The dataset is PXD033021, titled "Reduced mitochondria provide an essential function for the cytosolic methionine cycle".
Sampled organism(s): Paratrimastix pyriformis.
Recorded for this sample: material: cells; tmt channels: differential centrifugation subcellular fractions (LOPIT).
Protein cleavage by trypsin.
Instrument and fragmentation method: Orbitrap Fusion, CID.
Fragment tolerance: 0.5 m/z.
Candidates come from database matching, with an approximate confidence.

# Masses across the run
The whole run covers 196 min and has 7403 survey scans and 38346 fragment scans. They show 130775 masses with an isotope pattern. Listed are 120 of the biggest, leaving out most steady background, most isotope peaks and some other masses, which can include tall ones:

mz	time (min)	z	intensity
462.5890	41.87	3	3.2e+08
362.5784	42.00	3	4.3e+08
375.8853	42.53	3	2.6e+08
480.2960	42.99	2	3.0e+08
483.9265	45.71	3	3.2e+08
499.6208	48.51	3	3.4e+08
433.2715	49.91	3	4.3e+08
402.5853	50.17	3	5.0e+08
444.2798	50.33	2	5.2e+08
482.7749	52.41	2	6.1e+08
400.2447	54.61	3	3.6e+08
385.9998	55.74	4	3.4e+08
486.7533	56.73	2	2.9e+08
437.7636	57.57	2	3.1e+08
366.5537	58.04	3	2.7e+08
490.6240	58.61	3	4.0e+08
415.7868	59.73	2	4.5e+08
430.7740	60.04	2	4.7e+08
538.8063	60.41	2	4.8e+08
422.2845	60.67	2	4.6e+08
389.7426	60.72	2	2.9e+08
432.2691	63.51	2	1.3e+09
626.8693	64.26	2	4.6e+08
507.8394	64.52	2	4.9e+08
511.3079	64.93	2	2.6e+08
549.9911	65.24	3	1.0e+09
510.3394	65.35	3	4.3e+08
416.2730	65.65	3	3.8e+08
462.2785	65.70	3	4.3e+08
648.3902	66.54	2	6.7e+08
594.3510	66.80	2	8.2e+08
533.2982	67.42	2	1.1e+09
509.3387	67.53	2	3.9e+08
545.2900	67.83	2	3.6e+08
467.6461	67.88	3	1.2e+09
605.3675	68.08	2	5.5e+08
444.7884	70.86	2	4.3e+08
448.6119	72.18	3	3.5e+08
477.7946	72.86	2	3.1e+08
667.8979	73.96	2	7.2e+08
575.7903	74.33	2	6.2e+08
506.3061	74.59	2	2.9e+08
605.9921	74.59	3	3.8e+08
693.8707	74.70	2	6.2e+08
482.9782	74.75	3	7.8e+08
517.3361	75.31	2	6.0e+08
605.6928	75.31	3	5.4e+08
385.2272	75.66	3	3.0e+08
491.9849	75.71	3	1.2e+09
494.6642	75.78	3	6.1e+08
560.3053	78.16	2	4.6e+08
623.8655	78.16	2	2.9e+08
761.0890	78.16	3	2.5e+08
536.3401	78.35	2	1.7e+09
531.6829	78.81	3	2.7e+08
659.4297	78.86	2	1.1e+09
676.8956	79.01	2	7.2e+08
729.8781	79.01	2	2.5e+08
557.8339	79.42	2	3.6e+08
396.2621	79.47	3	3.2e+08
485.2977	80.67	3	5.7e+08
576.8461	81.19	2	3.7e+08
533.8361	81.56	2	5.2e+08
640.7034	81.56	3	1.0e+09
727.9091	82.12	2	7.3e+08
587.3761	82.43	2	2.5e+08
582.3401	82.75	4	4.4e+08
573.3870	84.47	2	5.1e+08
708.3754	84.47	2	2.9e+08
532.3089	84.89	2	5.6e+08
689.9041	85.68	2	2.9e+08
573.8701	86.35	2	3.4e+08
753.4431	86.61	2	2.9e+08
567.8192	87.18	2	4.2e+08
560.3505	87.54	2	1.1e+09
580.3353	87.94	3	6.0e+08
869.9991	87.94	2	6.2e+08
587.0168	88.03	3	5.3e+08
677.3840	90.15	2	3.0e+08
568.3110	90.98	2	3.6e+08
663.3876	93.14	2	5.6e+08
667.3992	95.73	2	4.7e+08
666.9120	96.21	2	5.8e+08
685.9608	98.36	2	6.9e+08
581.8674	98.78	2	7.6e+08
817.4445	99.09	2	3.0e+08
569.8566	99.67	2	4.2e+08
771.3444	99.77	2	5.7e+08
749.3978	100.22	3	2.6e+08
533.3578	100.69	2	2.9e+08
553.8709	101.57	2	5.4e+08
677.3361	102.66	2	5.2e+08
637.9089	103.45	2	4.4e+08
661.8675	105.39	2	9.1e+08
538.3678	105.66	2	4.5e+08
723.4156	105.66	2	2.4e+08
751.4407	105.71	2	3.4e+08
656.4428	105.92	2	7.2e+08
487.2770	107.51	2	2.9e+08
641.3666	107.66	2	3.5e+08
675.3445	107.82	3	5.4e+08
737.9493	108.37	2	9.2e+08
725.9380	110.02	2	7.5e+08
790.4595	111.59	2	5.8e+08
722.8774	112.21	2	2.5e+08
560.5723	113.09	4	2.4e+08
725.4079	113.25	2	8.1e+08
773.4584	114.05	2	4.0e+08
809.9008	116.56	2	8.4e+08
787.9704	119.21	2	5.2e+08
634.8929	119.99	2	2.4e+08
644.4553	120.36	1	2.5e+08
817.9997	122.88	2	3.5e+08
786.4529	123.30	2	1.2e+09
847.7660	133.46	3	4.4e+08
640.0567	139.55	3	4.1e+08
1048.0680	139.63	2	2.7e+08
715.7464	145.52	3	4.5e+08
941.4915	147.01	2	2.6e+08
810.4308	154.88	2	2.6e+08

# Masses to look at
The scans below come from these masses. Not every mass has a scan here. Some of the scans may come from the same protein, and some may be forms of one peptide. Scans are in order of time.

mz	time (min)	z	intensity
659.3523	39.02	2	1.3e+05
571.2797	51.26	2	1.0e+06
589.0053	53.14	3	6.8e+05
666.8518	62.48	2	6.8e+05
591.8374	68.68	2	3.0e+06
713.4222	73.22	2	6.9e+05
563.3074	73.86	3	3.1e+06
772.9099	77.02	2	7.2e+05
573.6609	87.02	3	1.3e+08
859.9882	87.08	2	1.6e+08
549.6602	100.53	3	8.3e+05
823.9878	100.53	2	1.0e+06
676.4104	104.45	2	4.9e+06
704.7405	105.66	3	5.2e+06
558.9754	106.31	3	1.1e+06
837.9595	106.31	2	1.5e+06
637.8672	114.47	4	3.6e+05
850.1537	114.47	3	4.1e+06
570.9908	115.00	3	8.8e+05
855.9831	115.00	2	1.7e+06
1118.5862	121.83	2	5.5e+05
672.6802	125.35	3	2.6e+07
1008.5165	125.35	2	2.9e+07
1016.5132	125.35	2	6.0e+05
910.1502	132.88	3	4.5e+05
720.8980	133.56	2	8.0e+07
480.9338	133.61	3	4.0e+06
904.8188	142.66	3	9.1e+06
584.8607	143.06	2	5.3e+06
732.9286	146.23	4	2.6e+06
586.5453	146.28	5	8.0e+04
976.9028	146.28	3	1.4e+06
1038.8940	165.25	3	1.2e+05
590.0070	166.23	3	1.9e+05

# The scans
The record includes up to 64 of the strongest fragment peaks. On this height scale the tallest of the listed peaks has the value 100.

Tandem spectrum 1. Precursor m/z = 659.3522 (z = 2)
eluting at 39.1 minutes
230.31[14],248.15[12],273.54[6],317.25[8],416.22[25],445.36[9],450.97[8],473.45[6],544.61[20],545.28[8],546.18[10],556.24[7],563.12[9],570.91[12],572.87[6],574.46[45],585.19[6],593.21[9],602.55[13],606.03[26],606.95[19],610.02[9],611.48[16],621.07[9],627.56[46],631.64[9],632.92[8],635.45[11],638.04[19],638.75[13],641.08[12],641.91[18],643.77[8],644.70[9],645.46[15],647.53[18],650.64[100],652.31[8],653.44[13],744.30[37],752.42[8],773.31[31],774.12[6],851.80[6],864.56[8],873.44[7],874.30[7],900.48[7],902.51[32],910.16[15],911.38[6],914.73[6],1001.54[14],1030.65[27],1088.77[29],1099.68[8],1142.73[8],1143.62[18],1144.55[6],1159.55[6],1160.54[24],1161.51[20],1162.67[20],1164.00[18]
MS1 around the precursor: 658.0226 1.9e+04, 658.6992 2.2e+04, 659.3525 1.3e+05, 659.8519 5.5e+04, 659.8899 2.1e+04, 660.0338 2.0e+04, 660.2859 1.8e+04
Explained peaks: 416.22: y3, 545.28: y4, 273.54: y4++, 744.30: y6, 873.44: y7, 1001.54: y8, 317.25: b1, 445.36: b2, 574.46: b3, 645.46: b4, 773.31: b5, 902.51: b6, 1030.65: b7, 1143.62: b8, 556.24: b3-H2O, 546.18: a3, 650.64: parent-H2O++, 774.12: b5 isotope, 1144.55: b8 isotope
Possible peptides: {"(tmt)-SQEAQEQIR": "99%"}
From: Phosphoglycerate dehydrogenase (PAPYR_6384, A0ABQ8UHT1)

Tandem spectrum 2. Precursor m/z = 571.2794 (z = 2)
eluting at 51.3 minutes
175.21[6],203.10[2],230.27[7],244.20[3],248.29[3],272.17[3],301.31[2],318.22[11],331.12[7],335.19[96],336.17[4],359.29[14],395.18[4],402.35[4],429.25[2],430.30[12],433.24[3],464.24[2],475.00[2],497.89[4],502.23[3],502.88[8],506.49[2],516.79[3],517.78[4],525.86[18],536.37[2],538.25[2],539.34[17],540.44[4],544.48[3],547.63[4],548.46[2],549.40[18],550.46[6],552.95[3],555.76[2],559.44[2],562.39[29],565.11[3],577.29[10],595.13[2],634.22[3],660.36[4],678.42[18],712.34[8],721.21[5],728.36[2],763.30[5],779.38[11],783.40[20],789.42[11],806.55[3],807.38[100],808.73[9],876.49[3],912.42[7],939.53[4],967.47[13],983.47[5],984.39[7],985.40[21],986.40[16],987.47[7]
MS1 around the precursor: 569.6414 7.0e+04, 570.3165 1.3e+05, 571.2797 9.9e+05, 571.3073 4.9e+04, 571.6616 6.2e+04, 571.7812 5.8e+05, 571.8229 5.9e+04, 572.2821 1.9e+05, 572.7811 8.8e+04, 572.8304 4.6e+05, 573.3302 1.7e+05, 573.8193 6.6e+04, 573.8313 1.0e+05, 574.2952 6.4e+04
Explained peaks: 175.21: y1, 335.19: y2, 464.24: y3, 712.34: y5, 783.40: y6, 359.29: b1, 430.30: b2, 577.29: b3, 678.42: b4, 807.38: b5, 967.47: b6, 318.22: y2-NH3, 559.44: b3-H2O, 660.36: b4-H2O, 789.42: b5-H2O, 402.35: a2, 549.40: a3, 939.53: a6, 562.39: parent-H2O++
Possible peptides: {"(tmt)-EAFTEC(cam)R": "99%"}
From: Phosphoglycerate dehydrogenase (PAPYR_6384, A0ABQ8UHT1)

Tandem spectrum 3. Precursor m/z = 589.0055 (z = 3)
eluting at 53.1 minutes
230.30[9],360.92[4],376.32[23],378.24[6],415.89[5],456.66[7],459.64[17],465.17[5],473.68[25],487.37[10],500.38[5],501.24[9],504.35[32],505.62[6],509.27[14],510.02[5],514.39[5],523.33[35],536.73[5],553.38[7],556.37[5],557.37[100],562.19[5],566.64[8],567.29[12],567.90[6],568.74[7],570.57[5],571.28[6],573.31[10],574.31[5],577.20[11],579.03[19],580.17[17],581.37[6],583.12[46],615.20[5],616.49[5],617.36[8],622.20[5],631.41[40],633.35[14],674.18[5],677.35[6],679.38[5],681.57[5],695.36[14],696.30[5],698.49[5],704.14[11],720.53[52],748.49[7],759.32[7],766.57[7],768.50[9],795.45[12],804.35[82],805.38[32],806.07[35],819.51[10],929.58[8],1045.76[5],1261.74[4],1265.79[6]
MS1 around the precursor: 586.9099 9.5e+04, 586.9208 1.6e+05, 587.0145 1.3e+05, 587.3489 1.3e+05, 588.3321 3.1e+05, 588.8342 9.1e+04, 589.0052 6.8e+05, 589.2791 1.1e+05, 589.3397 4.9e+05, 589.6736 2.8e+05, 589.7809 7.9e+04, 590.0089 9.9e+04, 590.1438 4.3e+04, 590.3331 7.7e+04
Explained peaks: 376.32: y1, 504.35: y2, 720.53: y4, 360.92: y4++, 819.51: y5, 1265.79: y9, 500.38: b2, 473.68: b6++, 1045.76: b7, 523.33: b7++, 567.29: b8++, 1261.74: b9, 631.41: b9++, 695.36: b10++, 487.37: y2-NH3, 679.38: b4-NH3, 929.58: b6-NH3, 514.39: b7-H2O++, 633.35: y3 or y9++, 583.12: parent-H2O+++
Possible peptides: {"(tmt)-NRPVSYVSEQK(tmt)": "99%"}
From: Kinesin-like protein (PAPYR_3884, A0ABQ8US31)

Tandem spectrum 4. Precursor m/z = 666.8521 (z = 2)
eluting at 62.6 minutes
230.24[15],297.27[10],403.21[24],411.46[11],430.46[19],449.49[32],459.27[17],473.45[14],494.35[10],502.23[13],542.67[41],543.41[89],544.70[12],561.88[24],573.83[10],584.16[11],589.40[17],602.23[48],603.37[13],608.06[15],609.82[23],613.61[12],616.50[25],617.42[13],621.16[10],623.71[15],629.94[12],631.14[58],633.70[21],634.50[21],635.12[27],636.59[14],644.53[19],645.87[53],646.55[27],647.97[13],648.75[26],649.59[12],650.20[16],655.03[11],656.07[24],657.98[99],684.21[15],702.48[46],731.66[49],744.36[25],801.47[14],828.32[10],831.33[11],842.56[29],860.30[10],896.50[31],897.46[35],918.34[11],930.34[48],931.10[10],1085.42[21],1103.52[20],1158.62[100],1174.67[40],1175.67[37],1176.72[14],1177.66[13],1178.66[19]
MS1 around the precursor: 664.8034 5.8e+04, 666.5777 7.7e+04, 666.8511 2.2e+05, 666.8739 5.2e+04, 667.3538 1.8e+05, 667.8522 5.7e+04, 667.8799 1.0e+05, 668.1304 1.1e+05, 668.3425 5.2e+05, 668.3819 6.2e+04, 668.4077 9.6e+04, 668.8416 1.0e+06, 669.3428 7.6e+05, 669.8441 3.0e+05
Explained peaks: 403.21: y3, 589.40: y5, 702.48: y6, 831.33: y7, 502.23: b3, 631.14: b4, 744.36: b5, 801.47: b6, 930.34: b7, 1158.62: b9, 657.98: parent-H2O++
Possible peptides: {"(tmt)-GSQELGEIDR": "99%"}
From: Uncharacterized protein (PAPYR_6522, A0ABQ8UIU0)

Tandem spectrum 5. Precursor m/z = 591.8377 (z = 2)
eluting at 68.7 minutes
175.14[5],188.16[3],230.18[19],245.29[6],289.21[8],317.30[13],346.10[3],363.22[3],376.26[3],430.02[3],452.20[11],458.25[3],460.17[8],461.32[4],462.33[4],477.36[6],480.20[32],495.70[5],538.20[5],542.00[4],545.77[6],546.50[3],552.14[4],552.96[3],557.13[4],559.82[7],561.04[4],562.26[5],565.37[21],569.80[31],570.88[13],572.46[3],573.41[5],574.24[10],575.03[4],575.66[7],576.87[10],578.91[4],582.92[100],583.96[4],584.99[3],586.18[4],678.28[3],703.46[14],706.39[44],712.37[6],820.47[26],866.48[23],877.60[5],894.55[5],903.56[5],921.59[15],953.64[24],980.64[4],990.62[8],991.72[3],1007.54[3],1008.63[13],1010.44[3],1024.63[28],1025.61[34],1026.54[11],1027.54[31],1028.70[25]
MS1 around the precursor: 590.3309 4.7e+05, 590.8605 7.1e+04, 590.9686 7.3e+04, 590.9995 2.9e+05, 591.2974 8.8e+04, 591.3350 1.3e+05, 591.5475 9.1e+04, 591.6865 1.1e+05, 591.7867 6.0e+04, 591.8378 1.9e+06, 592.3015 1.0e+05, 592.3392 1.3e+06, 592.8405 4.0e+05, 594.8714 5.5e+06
Explained peaks: 175.14: y1, 363.22: y3, 477.36: y4, 703.46: y6, 866.48: y7, 317.30: b1, 480.20: b2, 706.39: b4, 820.47: b5, 921.59: b6, 1008.63: b7, 346.10: y3-NH3, 460.17: y4-NH3, 230.18: y4-H2O++, 573.41: y5-NH3, 462.33: b2-H2O, 903.56: b6-H2O, 990.62: b7-H2O, 289.21: a1, 452.20: a2, 565.37: a3, 582.92: parent-H2O++, 991.72: b7-H2O isotope
Possible peptides: {"(tmt)-SYLINTSR": "99%"}
From: Phosphoglycerate dehydrogenase (PAPYR_6384, A0ABQ8UHT1)

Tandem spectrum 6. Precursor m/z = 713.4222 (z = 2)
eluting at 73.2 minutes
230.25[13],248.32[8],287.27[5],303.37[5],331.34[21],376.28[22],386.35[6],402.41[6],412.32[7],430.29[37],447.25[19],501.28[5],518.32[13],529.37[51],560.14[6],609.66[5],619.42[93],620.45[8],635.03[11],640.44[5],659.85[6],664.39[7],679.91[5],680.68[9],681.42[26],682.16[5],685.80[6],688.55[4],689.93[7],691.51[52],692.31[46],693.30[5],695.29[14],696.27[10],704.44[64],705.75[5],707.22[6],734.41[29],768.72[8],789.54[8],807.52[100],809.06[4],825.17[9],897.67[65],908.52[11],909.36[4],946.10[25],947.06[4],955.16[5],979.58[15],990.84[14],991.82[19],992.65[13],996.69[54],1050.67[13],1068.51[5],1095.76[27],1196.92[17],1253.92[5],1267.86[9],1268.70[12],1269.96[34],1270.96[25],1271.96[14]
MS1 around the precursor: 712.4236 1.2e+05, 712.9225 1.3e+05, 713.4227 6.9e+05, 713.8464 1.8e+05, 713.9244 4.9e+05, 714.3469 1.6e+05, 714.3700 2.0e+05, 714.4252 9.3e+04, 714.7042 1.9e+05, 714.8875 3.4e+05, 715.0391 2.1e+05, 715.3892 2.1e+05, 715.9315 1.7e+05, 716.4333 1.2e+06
Explained peaks: 376.28: y1, 447.25: y2, 518.32: y3, 619.42: y4, 734.41: y5, 897.67: y6, 996.69: y7, 1095.76: y8, 331.34: b1, 430.29: b2, 529.37: b3, 807.52: b5, 908.52: b6, 979.58: b7, 1050.67: b8, 412.32: b2-H2O, 789.54: b5-H2O, 303.37: a1, 402.41: a2, 664.39: a4, 704.44: parent-H2O++, 620.45: y4 isotope, 909.36: b6 isotope
Possible peptides: {"(tmt)-TVVYDTAAK(tmt)": "99%"}
From: Phosphoglycerate dehydrogenase (PAPYR_6384, A0ABQ8UHT1)

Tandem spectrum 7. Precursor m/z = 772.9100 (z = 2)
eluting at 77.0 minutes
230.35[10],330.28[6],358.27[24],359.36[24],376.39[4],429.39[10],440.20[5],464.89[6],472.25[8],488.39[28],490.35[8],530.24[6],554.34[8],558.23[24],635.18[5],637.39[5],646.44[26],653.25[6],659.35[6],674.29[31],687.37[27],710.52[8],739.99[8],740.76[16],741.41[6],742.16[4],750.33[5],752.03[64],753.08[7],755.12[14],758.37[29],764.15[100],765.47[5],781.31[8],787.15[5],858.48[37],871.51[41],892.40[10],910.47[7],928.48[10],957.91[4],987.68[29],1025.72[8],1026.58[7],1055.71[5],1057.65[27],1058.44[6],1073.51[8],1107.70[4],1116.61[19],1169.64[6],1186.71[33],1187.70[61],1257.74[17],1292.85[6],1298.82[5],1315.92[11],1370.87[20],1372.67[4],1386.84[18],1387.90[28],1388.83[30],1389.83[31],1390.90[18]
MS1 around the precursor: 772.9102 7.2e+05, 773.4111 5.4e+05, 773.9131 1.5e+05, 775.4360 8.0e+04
Explained peaks: 359.36: y3, 488.39: y4, 674.29: y6, 858.48: y8, 987.68: y9, 1116.61: y10, 1187.70: y11, 358.27: b1, 429.39: b2, 687.37: b4, 758.37: b5, 871.51: b6, 928.48: b7, 1057.65: b8, 1186.71: b9, 1257.74: b10, 1370.87: b11, 741.41: b5-NH3, 910.47: b7-H2O, 330.28: a1, 530.24: a3, 659.35: a4, 764.15: parent-H2O++
Possible peptides: {"(tmt)-QAEEAIGEEALR": "99%"}
From: Phosphoglycerate dehydrogenase (PAPYR_6384, A0ABQ8UHT1)

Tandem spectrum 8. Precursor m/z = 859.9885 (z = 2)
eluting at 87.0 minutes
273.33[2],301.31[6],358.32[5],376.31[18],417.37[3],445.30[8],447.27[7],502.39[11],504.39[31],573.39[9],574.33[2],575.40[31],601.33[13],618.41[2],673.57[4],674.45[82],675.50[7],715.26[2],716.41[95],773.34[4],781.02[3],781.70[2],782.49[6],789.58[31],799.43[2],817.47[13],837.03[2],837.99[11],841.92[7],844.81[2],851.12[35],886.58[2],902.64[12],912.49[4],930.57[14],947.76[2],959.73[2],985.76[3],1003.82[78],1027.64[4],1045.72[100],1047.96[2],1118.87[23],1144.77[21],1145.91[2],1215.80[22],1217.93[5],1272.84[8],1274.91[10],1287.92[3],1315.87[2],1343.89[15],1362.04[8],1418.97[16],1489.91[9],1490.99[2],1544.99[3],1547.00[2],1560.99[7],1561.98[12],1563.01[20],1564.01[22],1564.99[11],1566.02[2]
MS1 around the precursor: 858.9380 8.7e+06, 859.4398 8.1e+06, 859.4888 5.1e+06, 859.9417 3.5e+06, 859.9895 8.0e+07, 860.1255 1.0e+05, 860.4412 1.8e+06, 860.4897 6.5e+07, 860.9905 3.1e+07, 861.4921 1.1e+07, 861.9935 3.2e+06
Explained peaks: 376.31: y1, 447.27: y2, 504.39: y3, 575.40: y4, 674.45: y5, 789.58: y6, 902.64: y7, 1003.82: y8, 1118.87: y9, 1217.93: y10, 1274.91: y11, 1362.04: y12, 1418.97: y13, 301.31: b1, 445.30: b3, 502.39: b4, 601.33: b5, 716.41: b6, 817.47: b7, 930.57: b8, 1045.72: b9, 1144.77: b10, 1215.80: b11, 1272.84: b12, 1343.89: b13, 985.76: y8-H2O, 799.43: b7-H2O, 912.49: b8-H2O, 1027.64: b9-H2O, 273.33: a1, 417.37: a3, 573.39: a5, 851.12: parent-H2O++, 675.50: y5 isotope, 1145.91: b10 isotope
Possible peptides: {"(tmt)-AGSGVDTIDVAGAK(tmt)": "99%"}
From: Phosphoglycerate dehydrogenase (PAPYR_6384, A0ABQ8UHT1)

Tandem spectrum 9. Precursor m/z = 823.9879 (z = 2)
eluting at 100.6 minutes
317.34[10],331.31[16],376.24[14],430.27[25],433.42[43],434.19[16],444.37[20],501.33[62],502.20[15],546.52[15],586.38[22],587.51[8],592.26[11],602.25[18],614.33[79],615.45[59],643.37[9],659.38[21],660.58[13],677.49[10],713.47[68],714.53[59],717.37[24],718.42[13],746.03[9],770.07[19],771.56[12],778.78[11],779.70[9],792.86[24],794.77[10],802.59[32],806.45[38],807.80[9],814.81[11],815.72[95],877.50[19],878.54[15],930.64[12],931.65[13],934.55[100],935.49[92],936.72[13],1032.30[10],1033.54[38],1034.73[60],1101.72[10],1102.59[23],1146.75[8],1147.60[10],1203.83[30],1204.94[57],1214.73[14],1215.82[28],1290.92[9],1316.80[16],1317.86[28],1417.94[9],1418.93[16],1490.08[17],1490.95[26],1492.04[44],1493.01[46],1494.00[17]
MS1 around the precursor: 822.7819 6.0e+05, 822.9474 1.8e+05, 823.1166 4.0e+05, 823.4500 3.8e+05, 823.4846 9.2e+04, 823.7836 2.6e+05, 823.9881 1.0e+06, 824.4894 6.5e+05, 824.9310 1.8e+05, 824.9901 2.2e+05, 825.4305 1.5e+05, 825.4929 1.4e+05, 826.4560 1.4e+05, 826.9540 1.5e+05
Explained peaks: 376.24: y1, 433.42: y2, 546.52: y3, 717.37: y5, 877.50: y6, 934.55: y7, 1033.54: y8, 1146.75: y9, 1203.83: y10, 602.25: y10++, 1316.80: y11, 331.31: b1, 444.37: b2, 501.33: b3, 614.33: b4, 713.47: b5, 930.64: b7, 1101.72: b9, 1214.73: b10, 643.37: y4-NH3, 586.38: a4, 814.81: parent-H2O++, 502.20: b3 isotope, 718.42: y5 isotope
Possible peptides: {"(tmt)-TLGLVGC(cam)GNIGK(tmt)": "99%"}
From: Phosphoglycerate dehydrogenase (PAPYR_6384, A0ABQ8UHT1)

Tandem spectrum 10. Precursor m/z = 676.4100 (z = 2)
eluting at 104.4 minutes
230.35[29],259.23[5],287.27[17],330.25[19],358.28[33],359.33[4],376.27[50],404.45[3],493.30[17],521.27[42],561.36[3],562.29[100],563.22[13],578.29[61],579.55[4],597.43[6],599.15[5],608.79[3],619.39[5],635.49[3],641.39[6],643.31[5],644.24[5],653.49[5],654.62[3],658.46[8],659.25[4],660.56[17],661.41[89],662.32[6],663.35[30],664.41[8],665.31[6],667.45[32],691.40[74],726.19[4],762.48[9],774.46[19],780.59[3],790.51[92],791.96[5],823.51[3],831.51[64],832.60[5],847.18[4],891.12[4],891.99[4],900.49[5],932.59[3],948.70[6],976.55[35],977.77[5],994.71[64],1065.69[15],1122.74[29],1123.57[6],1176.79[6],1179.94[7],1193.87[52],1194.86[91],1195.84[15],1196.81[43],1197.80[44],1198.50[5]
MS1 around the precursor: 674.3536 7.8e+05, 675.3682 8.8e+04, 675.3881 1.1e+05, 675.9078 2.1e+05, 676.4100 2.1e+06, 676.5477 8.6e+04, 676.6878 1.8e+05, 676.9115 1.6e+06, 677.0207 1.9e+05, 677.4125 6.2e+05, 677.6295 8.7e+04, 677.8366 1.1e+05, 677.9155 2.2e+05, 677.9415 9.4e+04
Explained peaks: 376.27: y1, 562.29: y2, 661.41: y3, 774.46: y4, 831.51: y5, 994.71: y6, 1065.69: y7, 287.27: b1, 521.27: b3, 578.29: b4, 691.40: b5, 790.51: b6, 976.55: b7, 259.23: a1, 330.25: a2, 493.30: a3, 762.48: a6, 358.28: b2 or y1-H2O, 667.45: parent-H2O++, 563.22: y2 isotope, 662.32: y3 isotope, 832.60: y5 isotope
Possible peptides: {"(tmt)-GAYGIVWK(tmt)": "99%"}
From: Mitogen-activated protein kinase (PAPYR_8005, A0ABQ8UBN5)

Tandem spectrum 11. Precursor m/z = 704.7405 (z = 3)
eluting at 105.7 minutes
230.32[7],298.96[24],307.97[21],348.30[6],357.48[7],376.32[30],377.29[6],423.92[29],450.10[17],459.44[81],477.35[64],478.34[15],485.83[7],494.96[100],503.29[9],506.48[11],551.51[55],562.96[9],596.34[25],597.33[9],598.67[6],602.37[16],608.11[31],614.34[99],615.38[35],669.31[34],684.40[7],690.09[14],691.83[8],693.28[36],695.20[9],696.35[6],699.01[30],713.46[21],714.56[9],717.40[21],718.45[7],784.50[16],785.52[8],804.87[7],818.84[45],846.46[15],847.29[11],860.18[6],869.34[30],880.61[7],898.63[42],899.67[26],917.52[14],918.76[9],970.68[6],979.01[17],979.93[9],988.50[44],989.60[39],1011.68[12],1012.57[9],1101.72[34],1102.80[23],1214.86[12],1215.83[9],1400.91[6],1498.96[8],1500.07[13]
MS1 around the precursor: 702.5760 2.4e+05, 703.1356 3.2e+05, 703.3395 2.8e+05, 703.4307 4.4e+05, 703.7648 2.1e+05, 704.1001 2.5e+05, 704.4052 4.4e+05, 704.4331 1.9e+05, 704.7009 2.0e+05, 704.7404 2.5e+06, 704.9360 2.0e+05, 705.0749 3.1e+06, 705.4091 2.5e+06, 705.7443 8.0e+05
Explained peaks: 376.32: y1, 477.35: y2, 614.34: y3, 307.97: y3++, 713.46: y4, 357.48: y4++, 784.50: y5, 1011.68: y7, 506.48: y7++, 562.96: y8++, 503.29: b3, 602.37: b4, 717.40: b5, 846.46: b6, 423.92: b6++, 917.52: b7, 459.44: b7++, 988.50: b8, 494.96: b8++, 1101.72: b9, 551.51: b9++, 608.11: b10++, 1498.96: b13, 818.84: b14++, 869.34: b15++, 596.34: y3-H2O, 880.61: y6-H2O, 485.83: b8-H2O++, 860.18: b15-H2O++, 898.63: y6 or y15++, 377.29: y1 isotope, 478.34: y2 isotope, 615.38: y3 isotope, 714.56: y4 isotope, 718.45: b5 isotope, 785.52: y5 isotope, 1012.57: y7 isotope, 1102.80: b9 isotope
Possible peptides: {"(tmt)-SSVVDEAALINAVHTK(tmt)": "99%"}
From: Phosphoglycerate dehydrogenase (PAPYR_6384, A0ABQ8UHT1)

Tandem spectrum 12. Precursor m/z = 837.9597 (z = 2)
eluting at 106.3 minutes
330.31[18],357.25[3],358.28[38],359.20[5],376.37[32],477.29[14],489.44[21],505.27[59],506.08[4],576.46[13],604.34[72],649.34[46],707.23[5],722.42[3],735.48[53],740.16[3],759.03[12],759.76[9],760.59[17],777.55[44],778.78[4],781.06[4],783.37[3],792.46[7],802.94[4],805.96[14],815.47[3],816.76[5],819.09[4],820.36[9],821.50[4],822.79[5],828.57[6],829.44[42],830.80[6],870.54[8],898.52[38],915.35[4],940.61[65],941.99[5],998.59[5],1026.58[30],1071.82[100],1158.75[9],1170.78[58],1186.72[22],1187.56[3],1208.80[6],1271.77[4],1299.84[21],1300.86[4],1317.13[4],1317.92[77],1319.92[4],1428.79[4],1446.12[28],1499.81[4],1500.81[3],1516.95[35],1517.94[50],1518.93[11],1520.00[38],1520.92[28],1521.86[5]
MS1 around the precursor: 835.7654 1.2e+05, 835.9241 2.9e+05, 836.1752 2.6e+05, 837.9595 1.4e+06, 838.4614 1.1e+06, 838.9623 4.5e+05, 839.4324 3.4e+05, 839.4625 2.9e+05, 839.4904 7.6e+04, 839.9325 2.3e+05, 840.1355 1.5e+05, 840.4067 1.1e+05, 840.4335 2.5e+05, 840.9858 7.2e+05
Explained peaks: 376.37: y1, 489.44: y2, 649.34: y3, 777.55: y4, 940.61: y5, 1071.82: y6, 1170.78: y7, 1317.92: y8, 358.28: b1, 505.27: b2, 604.34: b3, 735.48: b4, 898.52: b5, 1026.58: b6, 1186.72: b7, 1299.84: b8, 760.59: y4-NH3, 330.31: a1, 477.29: a2, 576.46: a3, 870.54: a5, 998.59: a6, 1271.77: a8, 829.44: parent-H2O++, 359.20: b1 isotope, 506.08: b2 isotope, 1187.56: b7 isotope
Possible peptides: {"(tmt)-QFVMYQC(cam)LK(tmt)": "99%"}
From: Mitogen-activated protein kinase (PAPYR_8005, A0ABQ8UBN5)

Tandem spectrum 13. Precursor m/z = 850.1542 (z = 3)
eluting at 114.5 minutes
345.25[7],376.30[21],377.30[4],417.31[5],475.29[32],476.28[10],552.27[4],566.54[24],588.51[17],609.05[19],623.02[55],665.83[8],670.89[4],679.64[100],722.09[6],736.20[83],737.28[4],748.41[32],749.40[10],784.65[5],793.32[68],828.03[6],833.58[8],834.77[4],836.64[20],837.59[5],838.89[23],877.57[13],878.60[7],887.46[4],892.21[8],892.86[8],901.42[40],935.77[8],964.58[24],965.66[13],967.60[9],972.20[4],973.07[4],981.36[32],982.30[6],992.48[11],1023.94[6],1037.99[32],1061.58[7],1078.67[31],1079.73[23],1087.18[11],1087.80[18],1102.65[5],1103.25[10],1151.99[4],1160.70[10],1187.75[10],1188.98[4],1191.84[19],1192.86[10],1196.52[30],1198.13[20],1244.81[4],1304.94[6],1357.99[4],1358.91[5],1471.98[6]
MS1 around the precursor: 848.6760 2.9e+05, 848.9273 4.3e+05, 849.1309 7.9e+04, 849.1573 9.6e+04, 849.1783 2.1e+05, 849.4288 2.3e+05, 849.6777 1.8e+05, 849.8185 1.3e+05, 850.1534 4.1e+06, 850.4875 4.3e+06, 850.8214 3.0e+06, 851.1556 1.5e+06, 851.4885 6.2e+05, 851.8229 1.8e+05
Explained peaks: 376.30: y1, 475.29: y2, 588.51: y3, 748.41: y4, 877.57: y5, 964.58: y6, 1078.67: y7, 1191.84: y8, 1304.94: y9, 1102.65: y15++, 345.25: b1, 833.58: b3, 417.31: b3++, 566.54: b6++, 1244.81: b7, 623.02: b7++, 679.64: b8++, 736.20: b9++, 793.32: b10++, 836.64: b11++, 901.42: b12++, 981.36: b13++, 1037.99: b14++, 1087.18: b15++, 1061.58: y7-NH3, 892.21: b12-H2O++, 972.20: b13-H2O++, 377.30: y1 isotope, 749.40: y4 isotope, 834.77: b3 isotope, 878.60: y5 isotope, 965.66: y6 isotope, 1079.73: y7 isotope, 1192.86: y8 isotope
Possible peptides: {"(tmt)-DMK(tmt)PSNLLLNSEC(cam)IVK(tmt)": "99%"}
From: Mitogen-activated protein kinase (PAPYR_8005, A0ABQ8UBN5)

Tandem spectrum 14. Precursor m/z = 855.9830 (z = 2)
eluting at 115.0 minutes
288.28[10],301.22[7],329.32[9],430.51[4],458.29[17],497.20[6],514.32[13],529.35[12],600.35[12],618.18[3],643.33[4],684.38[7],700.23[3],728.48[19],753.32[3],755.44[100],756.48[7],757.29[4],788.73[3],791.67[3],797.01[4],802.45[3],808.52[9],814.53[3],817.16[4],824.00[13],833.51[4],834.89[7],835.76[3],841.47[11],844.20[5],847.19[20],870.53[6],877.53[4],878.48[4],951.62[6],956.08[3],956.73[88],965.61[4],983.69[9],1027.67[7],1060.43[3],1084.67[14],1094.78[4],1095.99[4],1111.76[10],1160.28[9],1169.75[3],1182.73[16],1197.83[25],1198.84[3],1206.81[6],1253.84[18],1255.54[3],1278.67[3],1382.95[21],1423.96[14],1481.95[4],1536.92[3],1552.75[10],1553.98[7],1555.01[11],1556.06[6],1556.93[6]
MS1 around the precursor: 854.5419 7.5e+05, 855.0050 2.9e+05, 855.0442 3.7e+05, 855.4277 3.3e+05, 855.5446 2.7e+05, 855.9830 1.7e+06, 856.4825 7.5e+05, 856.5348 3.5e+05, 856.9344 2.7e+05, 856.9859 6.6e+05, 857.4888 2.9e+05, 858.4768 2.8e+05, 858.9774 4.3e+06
Explained peaks: 288.28: y2, 514.32: y4, 684.38: y6, 755.44: y7, 870.53: y8, 983.69: y9, 1111.76: y10, 1182.73: y11, 1253.84: y12, 1382.95: y13, 329.32: b1, 458.29: b2, 529.35: b3, 600.35: b4, 728.48: b5, 841.47: b6, 956.73: b7, 1027.67: b8, 1084.67: b9, 1197.83: b10, 1423.96: b12, 1536.92: b13, 965.61: y9-H2O, 1094.78: y10-NH3, 301.22: a1, 430.51: a2, 1169.75: a10, 847.19: parent-H2O++, 756.48: y7 isotope, 1198.84: b10 isotope
Possible peptides: {"(tmt)-VEAAQLDAGLPELR": "99%"}
From: Phosphoglycerate dehydrogenase (PAPYR_6384, A0ABQ8UHT1)

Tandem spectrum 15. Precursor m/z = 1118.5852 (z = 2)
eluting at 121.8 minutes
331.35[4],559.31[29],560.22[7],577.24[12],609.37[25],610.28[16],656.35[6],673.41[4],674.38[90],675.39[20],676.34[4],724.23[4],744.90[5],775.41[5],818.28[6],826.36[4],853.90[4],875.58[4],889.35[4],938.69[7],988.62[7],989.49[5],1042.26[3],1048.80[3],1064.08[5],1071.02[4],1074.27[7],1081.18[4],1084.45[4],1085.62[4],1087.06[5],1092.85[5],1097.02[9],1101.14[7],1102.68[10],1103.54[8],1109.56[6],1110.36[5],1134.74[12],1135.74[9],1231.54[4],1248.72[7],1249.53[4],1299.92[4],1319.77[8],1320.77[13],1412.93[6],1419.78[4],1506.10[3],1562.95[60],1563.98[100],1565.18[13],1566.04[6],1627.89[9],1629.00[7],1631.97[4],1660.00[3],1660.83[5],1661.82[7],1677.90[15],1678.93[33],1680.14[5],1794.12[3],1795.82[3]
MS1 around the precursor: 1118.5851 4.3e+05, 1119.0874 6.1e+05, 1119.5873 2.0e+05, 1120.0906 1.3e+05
Explained peaks: 609.37: y5, 938.69: y8, 1134.74: y10, 1248.72: y11, 1319.77: y12, 1562.95: y15, 1677.90: y16, 331.35: b1, 559.31: b3, 674.38: b4, 988.62: b8, 1102.68: b9, 1627.89: b14, 1660.00: y16-H2O, 1660.83: y16-NH3, 656.35: b4-H2O, 1085.62: b9-NH3, 1109.56: parent-H2O++, 560.22: b3 isotope, 675.39: b4 isotope, 989.49: b8 isotope, 1103.54: b9 isotope, 1135.74: y10 isotope, 1249.53: y11 isotope, 1629.00: b14 isotope
Possible peptides: {"(tmt)-TLDN(deam)GSVANPVLTDYVATR": "98%"}
From: Mitogen-activated protein kinase (PAPYR_8005, A0ABQ8UBN5)

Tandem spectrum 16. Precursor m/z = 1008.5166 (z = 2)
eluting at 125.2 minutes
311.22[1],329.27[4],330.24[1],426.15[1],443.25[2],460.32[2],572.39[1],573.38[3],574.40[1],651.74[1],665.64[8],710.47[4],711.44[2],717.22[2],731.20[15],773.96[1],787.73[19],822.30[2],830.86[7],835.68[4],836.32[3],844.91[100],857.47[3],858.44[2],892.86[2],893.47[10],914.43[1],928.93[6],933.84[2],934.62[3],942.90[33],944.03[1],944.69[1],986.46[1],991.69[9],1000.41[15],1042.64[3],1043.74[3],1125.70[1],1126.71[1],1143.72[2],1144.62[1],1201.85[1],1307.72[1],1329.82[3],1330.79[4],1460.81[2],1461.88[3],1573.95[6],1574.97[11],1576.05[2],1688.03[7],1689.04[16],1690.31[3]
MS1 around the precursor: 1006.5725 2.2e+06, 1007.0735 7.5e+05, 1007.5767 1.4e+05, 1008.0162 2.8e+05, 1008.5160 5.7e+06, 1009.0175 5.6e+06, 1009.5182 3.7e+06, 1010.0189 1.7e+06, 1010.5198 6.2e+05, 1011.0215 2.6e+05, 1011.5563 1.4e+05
Explained peaks: 329.27: y3, 443.25: y4, 573.38: b3, 710.47: b4, 857.47: b5, 1042.64: b7, 1143.72: b8, 1329.82: b10, 665.64: b10++, 1460.81: b11, 731.20: b11++, 1573.95: b12, 787.73: b12++, 1688.03: b13, 844.91: b13++, 942.90: b15++, 1000.41: parent-NH3++, 574.40: b3 isotope, 711.44: b4 isotope
Possible peptides: {"(tmt)-MVLHFGQTGEMLNPVN": "99%"}
From: Phosphoglycerate dehydrogenase (PAPYR_6384, A0ABQ8UHT1)

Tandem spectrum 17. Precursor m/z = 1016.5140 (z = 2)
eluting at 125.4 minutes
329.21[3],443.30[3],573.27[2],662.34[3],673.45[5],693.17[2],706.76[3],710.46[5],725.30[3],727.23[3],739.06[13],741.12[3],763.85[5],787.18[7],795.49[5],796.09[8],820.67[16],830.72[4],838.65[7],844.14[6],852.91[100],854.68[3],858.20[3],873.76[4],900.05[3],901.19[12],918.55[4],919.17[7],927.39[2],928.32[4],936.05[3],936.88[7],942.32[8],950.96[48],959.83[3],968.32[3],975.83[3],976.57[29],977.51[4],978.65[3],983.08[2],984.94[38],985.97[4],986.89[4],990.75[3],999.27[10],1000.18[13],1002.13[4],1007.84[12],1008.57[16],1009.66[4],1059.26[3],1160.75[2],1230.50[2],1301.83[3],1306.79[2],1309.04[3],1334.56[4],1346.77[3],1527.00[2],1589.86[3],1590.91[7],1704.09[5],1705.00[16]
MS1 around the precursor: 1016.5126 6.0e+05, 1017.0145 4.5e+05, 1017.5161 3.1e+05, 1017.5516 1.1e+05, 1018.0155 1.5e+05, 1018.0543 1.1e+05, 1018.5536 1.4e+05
Against scan 16, the neutral mass is about 15.99 Da heavier. Recurring here: that scan's b3, b4, y3 and y4. Shifted by that mass, divided by the ion's charge: scan 16's b11++ to 739.06, b12 to 1589.86, b13++ to 852.91, b15++ to 950.96.
Explained peaks: 329.21: y3, 443.30: y4, 573.27: b3, 710.46: b4, 739.06: b11++, 1589.86: b12, 852.91: b13++, 901.19: b14++, 950.96: b15++, 1007.84: parent-H2O++
Possible peptides: {"(tmt)-MVLHFGQTGEM(ox)LNPVN": "60%", "(tmt)-M(ox)VLHFGQTGEMLNPVN": "40%"}
Positional isomers that this scan does not fully resolve.
From: Phosphoglycerate dehydrogenase (PAPYR_6384, A0ABQ8UHT1)

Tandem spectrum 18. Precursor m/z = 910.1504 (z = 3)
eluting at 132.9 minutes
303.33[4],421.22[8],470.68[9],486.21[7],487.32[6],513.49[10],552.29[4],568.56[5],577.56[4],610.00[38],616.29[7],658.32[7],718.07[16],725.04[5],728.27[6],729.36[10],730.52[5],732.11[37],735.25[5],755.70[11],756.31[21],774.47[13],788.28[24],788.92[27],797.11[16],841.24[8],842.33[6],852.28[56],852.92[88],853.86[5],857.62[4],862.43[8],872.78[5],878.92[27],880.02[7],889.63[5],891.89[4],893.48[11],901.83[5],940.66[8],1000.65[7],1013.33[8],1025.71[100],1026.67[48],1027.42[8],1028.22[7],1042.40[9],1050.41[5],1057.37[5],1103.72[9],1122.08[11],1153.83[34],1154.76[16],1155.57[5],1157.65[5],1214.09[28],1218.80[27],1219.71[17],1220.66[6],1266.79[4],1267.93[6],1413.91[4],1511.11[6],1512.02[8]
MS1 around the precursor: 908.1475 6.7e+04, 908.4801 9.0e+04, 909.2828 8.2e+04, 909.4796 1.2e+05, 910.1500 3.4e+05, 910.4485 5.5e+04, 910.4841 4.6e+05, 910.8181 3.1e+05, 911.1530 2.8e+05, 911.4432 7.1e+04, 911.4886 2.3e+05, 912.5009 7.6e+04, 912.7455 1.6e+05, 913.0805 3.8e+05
Explained peaks: 303.33: y3, 616.29: y6, 729.36: y7, 857.62: y8, 1025.71: y10, 513.49: y10++, 1153.83: y11, 577.56: y11++, 1266.79: y12, 1413.91: y13, 1511.11: y14, 756.31: y14++, 421.22: b5++, 940.66: b6, 1103.72: b7, 1218.80: b8, 610.00: b8++, 732.11: b10++, 852.92: b12++, 1000.65: b15++, 1057.37: b16++, 1214.09: b19++, 568.56: y11-H2O++, 730.52: y7 isotope, 1026.67: y10 isotope, 1154.76: y11 isotope, 1219.71: b8 isotope
Possible peptides: {"(tmt)-DM(ox)HVIVYDPFLQPAQIEAIGAR": "99%"}
From: Phosphoglycerate dehydrogenase (PAPYR_6384, A0ABQ8UHT1)

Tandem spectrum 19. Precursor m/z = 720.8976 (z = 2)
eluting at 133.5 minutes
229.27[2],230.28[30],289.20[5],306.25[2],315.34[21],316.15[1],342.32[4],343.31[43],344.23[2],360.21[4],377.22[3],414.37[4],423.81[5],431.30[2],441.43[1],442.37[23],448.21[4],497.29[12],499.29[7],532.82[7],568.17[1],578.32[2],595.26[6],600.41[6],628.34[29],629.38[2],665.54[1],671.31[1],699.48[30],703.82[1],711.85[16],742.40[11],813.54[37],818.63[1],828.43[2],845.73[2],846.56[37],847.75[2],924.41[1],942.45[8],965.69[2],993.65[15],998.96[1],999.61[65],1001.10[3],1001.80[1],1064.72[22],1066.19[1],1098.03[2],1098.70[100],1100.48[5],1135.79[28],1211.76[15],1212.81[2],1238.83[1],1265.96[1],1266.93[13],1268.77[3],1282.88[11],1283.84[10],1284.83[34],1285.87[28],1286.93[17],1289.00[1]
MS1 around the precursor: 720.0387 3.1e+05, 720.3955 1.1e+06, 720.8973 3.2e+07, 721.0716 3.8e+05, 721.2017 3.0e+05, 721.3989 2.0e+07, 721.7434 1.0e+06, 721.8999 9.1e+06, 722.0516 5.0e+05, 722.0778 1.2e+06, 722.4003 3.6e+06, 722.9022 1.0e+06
Explained peaks: 306.25: y2, 377.22: y3, 448.21: y4, 595.26: y5, 742.40: y6, 813.54: y7, 942.45: y8, 999.61: y9, 1098.70: y10, 343.31: b1, 442.37: b2, 499.29: b3, 628.34: b4, 699.48: b5, 846.56: b6, 993.65: b7, 1064.72: b8, 1135.79: b9, 1266.93: b10, 289.20: y2-NH3, 360.21: y3-NH3, 578.32: y5-NH3, 315.34: a1, 414.37: a2, 600.41: a4, 965.69: a7, 711.85: parent-H2O++, 629.38: b4 isotope, 847.75: b6 isotope
Possible peptides: {"(tmt)-IVGEAFFAAMR": "99%"}
From: Phosphoglycerate dehydrogenase (PAPYR_6384, A0ABQ8UHT1)

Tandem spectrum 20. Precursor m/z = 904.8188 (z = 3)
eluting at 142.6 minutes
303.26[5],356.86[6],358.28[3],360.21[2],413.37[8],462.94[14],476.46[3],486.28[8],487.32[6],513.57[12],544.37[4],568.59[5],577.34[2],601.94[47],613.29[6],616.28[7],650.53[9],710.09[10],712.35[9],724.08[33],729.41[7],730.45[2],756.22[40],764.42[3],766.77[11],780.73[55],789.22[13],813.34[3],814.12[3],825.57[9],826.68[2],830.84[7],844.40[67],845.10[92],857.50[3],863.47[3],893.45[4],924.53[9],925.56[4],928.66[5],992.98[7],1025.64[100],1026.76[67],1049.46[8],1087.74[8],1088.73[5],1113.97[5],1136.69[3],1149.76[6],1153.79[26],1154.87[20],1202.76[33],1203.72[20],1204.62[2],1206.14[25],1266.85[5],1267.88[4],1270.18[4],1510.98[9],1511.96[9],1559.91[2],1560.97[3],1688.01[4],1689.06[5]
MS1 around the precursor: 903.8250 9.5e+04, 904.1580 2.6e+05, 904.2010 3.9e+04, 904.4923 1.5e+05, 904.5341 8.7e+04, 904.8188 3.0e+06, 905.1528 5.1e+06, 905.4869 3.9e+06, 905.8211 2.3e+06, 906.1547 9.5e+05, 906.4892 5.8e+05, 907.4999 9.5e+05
Against scan 18, this peptide measures about 15.99 Da lighter. Recurring here: scan 18's y8, y10, y10++, y11, y11++, y12, y14 and y14++. Moved by the same mass, divided by the ion's charge: scan 18's b5++ to 413.37, b6 to 924.53, b7 to 1087.74, b8 to 1202.76, b8++ to 601.94.
Explained peaks: 303.26: y3, 729.41: y7, 857.50: y8, 928.66: y9, 1025.64: y10, 513.57: y10++, 1153.79: y11, 577.34: y11++, 1266.85: y12, 1510.98: y14, 756.22: y14++, 476.46: b2, 613.29: b3, 712.35: b4, 356.86: b4++, 825.57: b5, 413.37: b5++, 924.53: b6, 462.94: b6++, 1087.74: b7, 544.37: b7++, 1202.76: b8, 601.94: b8++, 650.53: b9++, 724.08: b10++, 1559.91: b11, 780.73: b11++, 1688.01: b12, 844.40: b12++, 1049.46: b16++, 1113.97: b17++, 1136.69: y11-NH3, 568.59: y11-H2O++, 730.45: y7 isotope, 826.68: b5 isotope, 925.56: b6 isotope, 1026.76: y10 isotope, 1088.73: b7 isotope, 1154.87: y11 isotope, 1203.72: b8 isotope, 1267.88: y12 isotope, 1511.96: y14 isotope, 1689.06: b12 isotope
Possible peptides: {"(tmt)-DMHVIVYDPFLQPAQIEAIGAR": "99%"}
From: Phosphoglycerate dehydrogenase (PAPYR_6384, A0ABQ8UHT1)

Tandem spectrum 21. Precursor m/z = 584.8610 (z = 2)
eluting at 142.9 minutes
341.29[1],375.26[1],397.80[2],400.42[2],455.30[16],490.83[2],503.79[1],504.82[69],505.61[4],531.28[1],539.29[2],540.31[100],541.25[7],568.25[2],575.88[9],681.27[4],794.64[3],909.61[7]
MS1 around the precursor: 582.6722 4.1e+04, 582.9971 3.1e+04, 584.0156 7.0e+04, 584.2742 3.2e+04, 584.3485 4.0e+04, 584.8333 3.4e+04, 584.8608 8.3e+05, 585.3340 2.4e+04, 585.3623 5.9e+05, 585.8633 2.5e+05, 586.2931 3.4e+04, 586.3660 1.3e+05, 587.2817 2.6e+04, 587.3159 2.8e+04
Explained peaks: 375.26: y4, 400.42: b2, 568.25: b4, 681.27: b5, 794.64: b6, 909.61: b7, 540.31: a4, 575.88: parent-H2O++
Possible peptides: {"(tmt)-AVPAILDVAA": "90%"}
From: Phosphoglycerate dehydrogenase (PAPYR_6384, A0ABQ8UHT1)

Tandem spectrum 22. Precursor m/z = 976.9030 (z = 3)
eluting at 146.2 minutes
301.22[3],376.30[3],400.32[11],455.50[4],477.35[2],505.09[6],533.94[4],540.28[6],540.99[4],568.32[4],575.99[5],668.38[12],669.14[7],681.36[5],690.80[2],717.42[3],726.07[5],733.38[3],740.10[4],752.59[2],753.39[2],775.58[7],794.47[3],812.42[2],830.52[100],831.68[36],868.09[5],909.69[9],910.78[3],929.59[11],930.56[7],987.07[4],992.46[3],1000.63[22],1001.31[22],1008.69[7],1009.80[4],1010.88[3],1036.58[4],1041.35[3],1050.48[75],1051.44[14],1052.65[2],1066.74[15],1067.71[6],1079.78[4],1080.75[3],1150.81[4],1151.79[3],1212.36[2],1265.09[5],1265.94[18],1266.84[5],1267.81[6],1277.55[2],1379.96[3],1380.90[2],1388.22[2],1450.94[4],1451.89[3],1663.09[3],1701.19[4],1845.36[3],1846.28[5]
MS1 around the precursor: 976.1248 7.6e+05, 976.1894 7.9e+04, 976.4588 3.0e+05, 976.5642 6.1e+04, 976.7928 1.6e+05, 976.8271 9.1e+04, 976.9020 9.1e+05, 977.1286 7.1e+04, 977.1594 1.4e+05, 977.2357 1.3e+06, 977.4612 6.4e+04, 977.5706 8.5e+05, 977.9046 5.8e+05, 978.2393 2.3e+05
Against scan 21, this peptide measures about 1759.98 Da heavier. Shared peaks include that scan's b2, b4, b5, b6 and b7.
Explained peaks: 376.30: y1, 477.35: y2, 733.38: y6, 830.52: y7, 929.59: y8, 1066.74: y9, 533.94: y9++, 1379.96: y12, 740.10: y13++, 301.22: b1, 400.32: b2, 568.32: b4, 681.36: b5, 794.47: b6, 909.69: b7, 1008.69: b8, 1079.78: b9, 1150.81: b10, 1450.94: b13, 726.07: b13++, 775.58: b14++, 1663.09: b15, 1000.63: b18++, 1050.48: b19++, 1277.55: b25++, 668.38: y19-H2O+++ or b12++, 831.68: y7 isotope, 910.78: b7 isotope, 930.56: y8 isotope, 1009.80: b8 isotope, 1067.71: y9 isotope, 1080.75: b9 isotope, 1151.79: b10 isotope, 1380.90: y12 isotope, 1451.89: b13 isotope
Possible peptides: {"(tmt)-AVPAILDVAANADVISIHVPGGAATK(tmt)": "99%"}
From: Phosphoglycerate dehydrogenase (PAPYR_6384, A0ABQ8UHT1)

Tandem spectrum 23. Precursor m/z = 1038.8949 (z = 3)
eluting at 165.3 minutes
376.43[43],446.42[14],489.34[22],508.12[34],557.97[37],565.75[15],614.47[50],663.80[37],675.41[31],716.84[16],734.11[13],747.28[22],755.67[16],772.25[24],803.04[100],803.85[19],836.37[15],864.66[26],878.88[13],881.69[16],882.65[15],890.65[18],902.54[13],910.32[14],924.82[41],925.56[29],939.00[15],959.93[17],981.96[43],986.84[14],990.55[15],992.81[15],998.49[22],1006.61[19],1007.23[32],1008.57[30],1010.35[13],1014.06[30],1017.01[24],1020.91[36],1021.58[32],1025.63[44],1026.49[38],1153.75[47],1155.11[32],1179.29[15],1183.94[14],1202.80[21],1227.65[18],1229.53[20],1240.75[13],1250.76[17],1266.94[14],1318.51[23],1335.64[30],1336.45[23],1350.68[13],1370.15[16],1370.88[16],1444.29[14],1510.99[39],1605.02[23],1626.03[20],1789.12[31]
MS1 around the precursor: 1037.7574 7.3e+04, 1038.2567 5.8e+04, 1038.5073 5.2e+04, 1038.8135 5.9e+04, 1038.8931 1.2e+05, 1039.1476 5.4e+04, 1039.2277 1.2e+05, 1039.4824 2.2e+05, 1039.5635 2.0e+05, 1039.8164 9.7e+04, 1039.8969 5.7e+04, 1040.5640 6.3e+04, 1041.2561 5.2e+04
Relative to scan 20, this peptide measures about 402.23 Da heavier. Shared peaks include scan 20's y10, y11, y12 and y14. Shifted by that mass, divided by the ion's charge: that scan's b4++ to 557.97 (b8++ here), b5 to 1227.65 (b9 here), b6++ to 663.80 (b10++ here), b8 to 1605.02 (b12 here), b8++ to 803.04 (b12++ here).
Explained peaks: 1025.63: y10, 1153.75: y11, 1266.94: y12, 1510.99: y14, 1626.03: y15, 1789.12: y16, 939.00: y25+++, 557.97: b8++, 1227.65: b9, 663.80: b10++, 1605.02: b12, 803.04: b12++, 924.82: b14++, 981.96: b15++, 1350.68: b22++, 614.47: b9++ or b4-H2O
Possible peptides: {"(tmt)-AIAFDMHVIVYDPFLQPAQIEAIGAR": "90%"}
From: Phosphoglycerate dehydrogenase (PAPYR_6384, A0ABQ8UHT1)

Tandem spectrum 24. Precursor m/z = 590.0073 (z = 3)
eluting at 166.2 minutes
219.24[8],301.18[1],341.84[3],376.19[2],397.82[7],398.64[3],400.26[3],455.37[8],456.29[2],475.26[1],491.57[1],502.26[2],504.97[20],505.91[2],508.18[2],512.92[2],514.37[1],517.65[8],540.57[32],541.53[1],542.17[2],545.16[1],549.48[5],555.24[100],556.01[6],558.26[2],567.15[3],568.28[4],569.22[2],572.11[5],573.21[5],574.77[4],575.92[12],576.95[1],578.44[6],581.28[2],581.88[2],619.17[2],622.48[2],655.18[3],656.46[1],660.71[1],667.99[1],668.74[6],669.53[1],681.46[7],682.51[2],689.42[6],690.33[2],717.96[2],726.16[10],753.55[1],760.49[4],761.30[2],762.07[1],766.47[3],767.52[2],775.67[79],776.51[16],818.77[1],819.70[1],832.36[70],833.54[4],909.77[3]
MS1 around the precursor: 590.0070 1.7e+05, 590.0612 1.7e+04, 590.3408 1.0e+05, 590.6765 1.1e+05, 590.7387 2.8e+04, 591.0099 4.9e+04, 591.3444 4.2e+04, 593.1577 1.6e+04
Relative to scan 21, the neutral mass is about 599.29 Da heavier. The peaks in common include scan 21's b2, b5 and b7.
Explained peaks: 219.24: y2, 689.42: y7, 760.49: y8, 400.26: b2, 681.46: b5, 909.77: b7, 504.97: b8++, 540.57: b9++, 575.92: b10++, 726.16: b13++, 775.67: b14++, 832.36: b15++, 682.51: b5 isotope, 690.33: y7 isotope, 761.30: y8 isotope
Possible peptides: {"(tmt)-AVPAILDVAANADVIS": "90%"}
From: Phosphoglycerate dehydrogenase (PAPYR_6384, A0ABQ8UHT1)

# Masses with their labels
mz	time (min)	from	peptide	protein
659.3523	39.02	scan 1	(tmt)-SQEAQEQIR	Phosphoglycerate dehydrogenase (A0ABQ8UHT1)
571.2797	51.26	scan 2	(tmt)-EAFTEC(cam)R	Phosphoglycerate dehydrogenase (A0ABQ8UHT1)
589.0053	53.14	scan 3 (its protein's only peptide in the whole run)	(tmt)-NRPVSYVSEQK(tmt)	Kinesin-like protein (A0ABQ8US31) (rests on one peptide)
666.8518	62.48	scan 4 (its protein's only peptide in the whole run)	(tmt)-GSQELGEIDR	Uncharacterized protein (A0ABQ8UIU0) (rests on one peptide)
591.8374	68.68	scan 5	(tmt)-SYLINTSR	Phosphoglycerate dehydrogenase (A0ABQ8UHT1)
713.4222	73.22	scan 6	(tmt)-TVVYDTAAK(tmt)	Phosphoglycerate dehydrogenase (A0ABQ8UHT1)
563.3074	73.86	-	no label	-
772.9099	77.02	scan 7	(tmt)-QAEEAIGEEALR	Phosphoglycerate dehydrogenase (A0ABQ8UHT1)
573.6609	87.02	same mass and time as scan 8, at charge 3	(tmt)-AGSGVDTIDVAGAK(tmt)	Phosphoglycerate dehydrogenase (A0ABQ8UHT1)
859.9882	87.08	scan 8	(tmt)-AGSGVDTIDVAGAK(tmt)	Phosphoglycerate dehydrogenase (A0ABQ8UHT1)
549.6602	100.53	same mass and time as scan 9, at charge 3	(tmt)-TLGLVGC(cam)GNIGK(tmt)	Phosphoglycerate dehydrogenase (A0ABQ8UHT1)
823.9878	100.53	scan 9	(tmt)-TLGLVGC(cam)GNIGK(tmt)	Phosphoglycerate dehydrogenase (A0ABQ8UHT1)
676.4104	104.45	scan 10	(tmt)-GAYGIVWK(tmt)	Mitogen-activated protein kinase (A0ABQ8UBN5)
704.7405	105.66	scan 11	(tmt)-SSVVDEAALINAVHTK(tmt)	Phosphoglycerate dehydrogenase (A0ABQ8UHT1)
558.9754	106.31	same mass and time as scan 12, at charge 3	(tmt)-QFVMYQC(cam)LK(tmt)	Mitogen-activated protein kinase (A0ABQ8UBN5)
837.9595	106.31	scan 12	(tmt)-QFVMYQC(cam)LK(tmt)	Mitogen-activated protein kinase (A0ABQ8UBN5)
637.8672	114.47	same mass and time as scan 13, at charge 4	(tmt)-DMK(tmt)PSNLLLNSEC(cam)IVK(tmt)	Mitogen-activated protein kinase (A0ABQ8UBN5)
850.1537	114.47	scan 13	(tmt)-DMK(tmt)PSNLLLNSEC(cam)IVK(tmt)	Mitogen-activated protein kinase (A0ABQ8UBN5)
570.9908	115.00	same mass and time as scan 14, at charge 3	(tmt)-VEAAQLDAGLPELR	Phosphoglycerate dehydrogenase (A0ABQ8UHT1)
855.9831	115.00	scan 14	(tmt)-VEAAQLDAGLPELR	Phosphoglycerate dehydrogenase (A0ABQ8UHT1)
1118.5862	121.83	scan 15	(tmt)-TLDN(deam)GSVANPVLTDYVATR	Mitogen-activated protein kinase (A0ABQ8UBN5)
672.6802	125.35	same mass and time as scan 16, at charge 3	(tmt)-MVLHFGQTGEMLNPVN	Phosphoglycerate dehydrogenase (A0ABQ8UHT1)
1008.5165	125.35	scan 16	(tmt)-MVLHFGQTGEMLNPVN	Phosphoglycerate dehydrogenase (A0ABQ8UHT1)
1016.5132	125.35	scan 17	(tmt)-MVLHFGQTGEM(ox)LNPVN (site uncertain)	Phosphoglycerate dehydrogenase (A0ABQ8UHT1)
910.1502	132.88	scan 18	(tmt)-DM(ox)HVIVYDPFLQPAQIEAIGAR	Phosphoglycerate dehydrogenase (A0ABQ8UHT1)
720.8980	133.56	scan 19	(tmt)-IVGEAFFAAMR	Phosphoglycerate dehydrogenase (A0ABQ8UHT1)
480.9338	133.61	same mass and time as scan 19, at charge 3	(tmt)-IVGEAFFAAMR	Phosphoglycerate dehydrogenase (A0ABQ8UHT1)
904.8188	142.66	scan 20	(tmt)-DMHVIVYDPFLQPAQIEAIGAR	Phosphoglycerate dehydrogenase (A0ABQ8UHT1)
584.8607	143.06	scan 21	(tmt)-AVPAILDVAA	Phosphoglycerate dehydrogenase (A0ABQ8UHT1)
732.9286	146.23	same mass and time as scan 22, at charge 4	(tmt)-AVPAILDVAANADVISIHVPGGAATK(tmt)	Phosphoglycerate dehydrogenase (A0ABQ8UHT1)
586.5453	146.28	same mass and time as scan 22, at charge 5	(tmt)-AVPAILDVAANADVISIHVPGGAATK(tmt)	Phosphoglycerate dehydrogenase (A0ABQ8UHT1)
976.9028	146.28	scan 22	(tmt)-AVPAILDVAANADVISIHVPGGAATK(tmt)	Phosphoglycerate dehydrogenase (A0ABQ8UHT1)
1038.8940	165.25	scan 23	(tmt)-AIAFDMHVIVYDPFLQPAQIEAIGAR	Phosphoglycerate dehydrogenase (A0ABQ8UHT1)
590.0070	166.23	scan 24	(tmt)-AVPAILDVAANADVIS	Phosphoglycerate dehydrogenase (A0ABQ8UHT1)

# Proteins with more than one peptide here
- Scans 1, 2, 5, 6, 7, 8, 9, 11, 14, 16, 17, 18, 19, 20, 21, 22, 23 and 24: 16 peptides of Phosphoglycerate dehydrogenase (PAPYR_6384, A0ABQ8UHT1). These scans cover residues 34-42, 47-55, 78-91, 96-109, 156-162, 168-179, 185-236, 238-248, 251-274 and 316-343 of its 343 residues.
- Scans 10, 12, 13 and 15: 4 peptides of Mitogen-activated protein kinase (PAPYR_8005, A0ABQ8UBN5). These scans cover residues 22-29, 114-122, 136-151 and 163-181 of its 550 residues.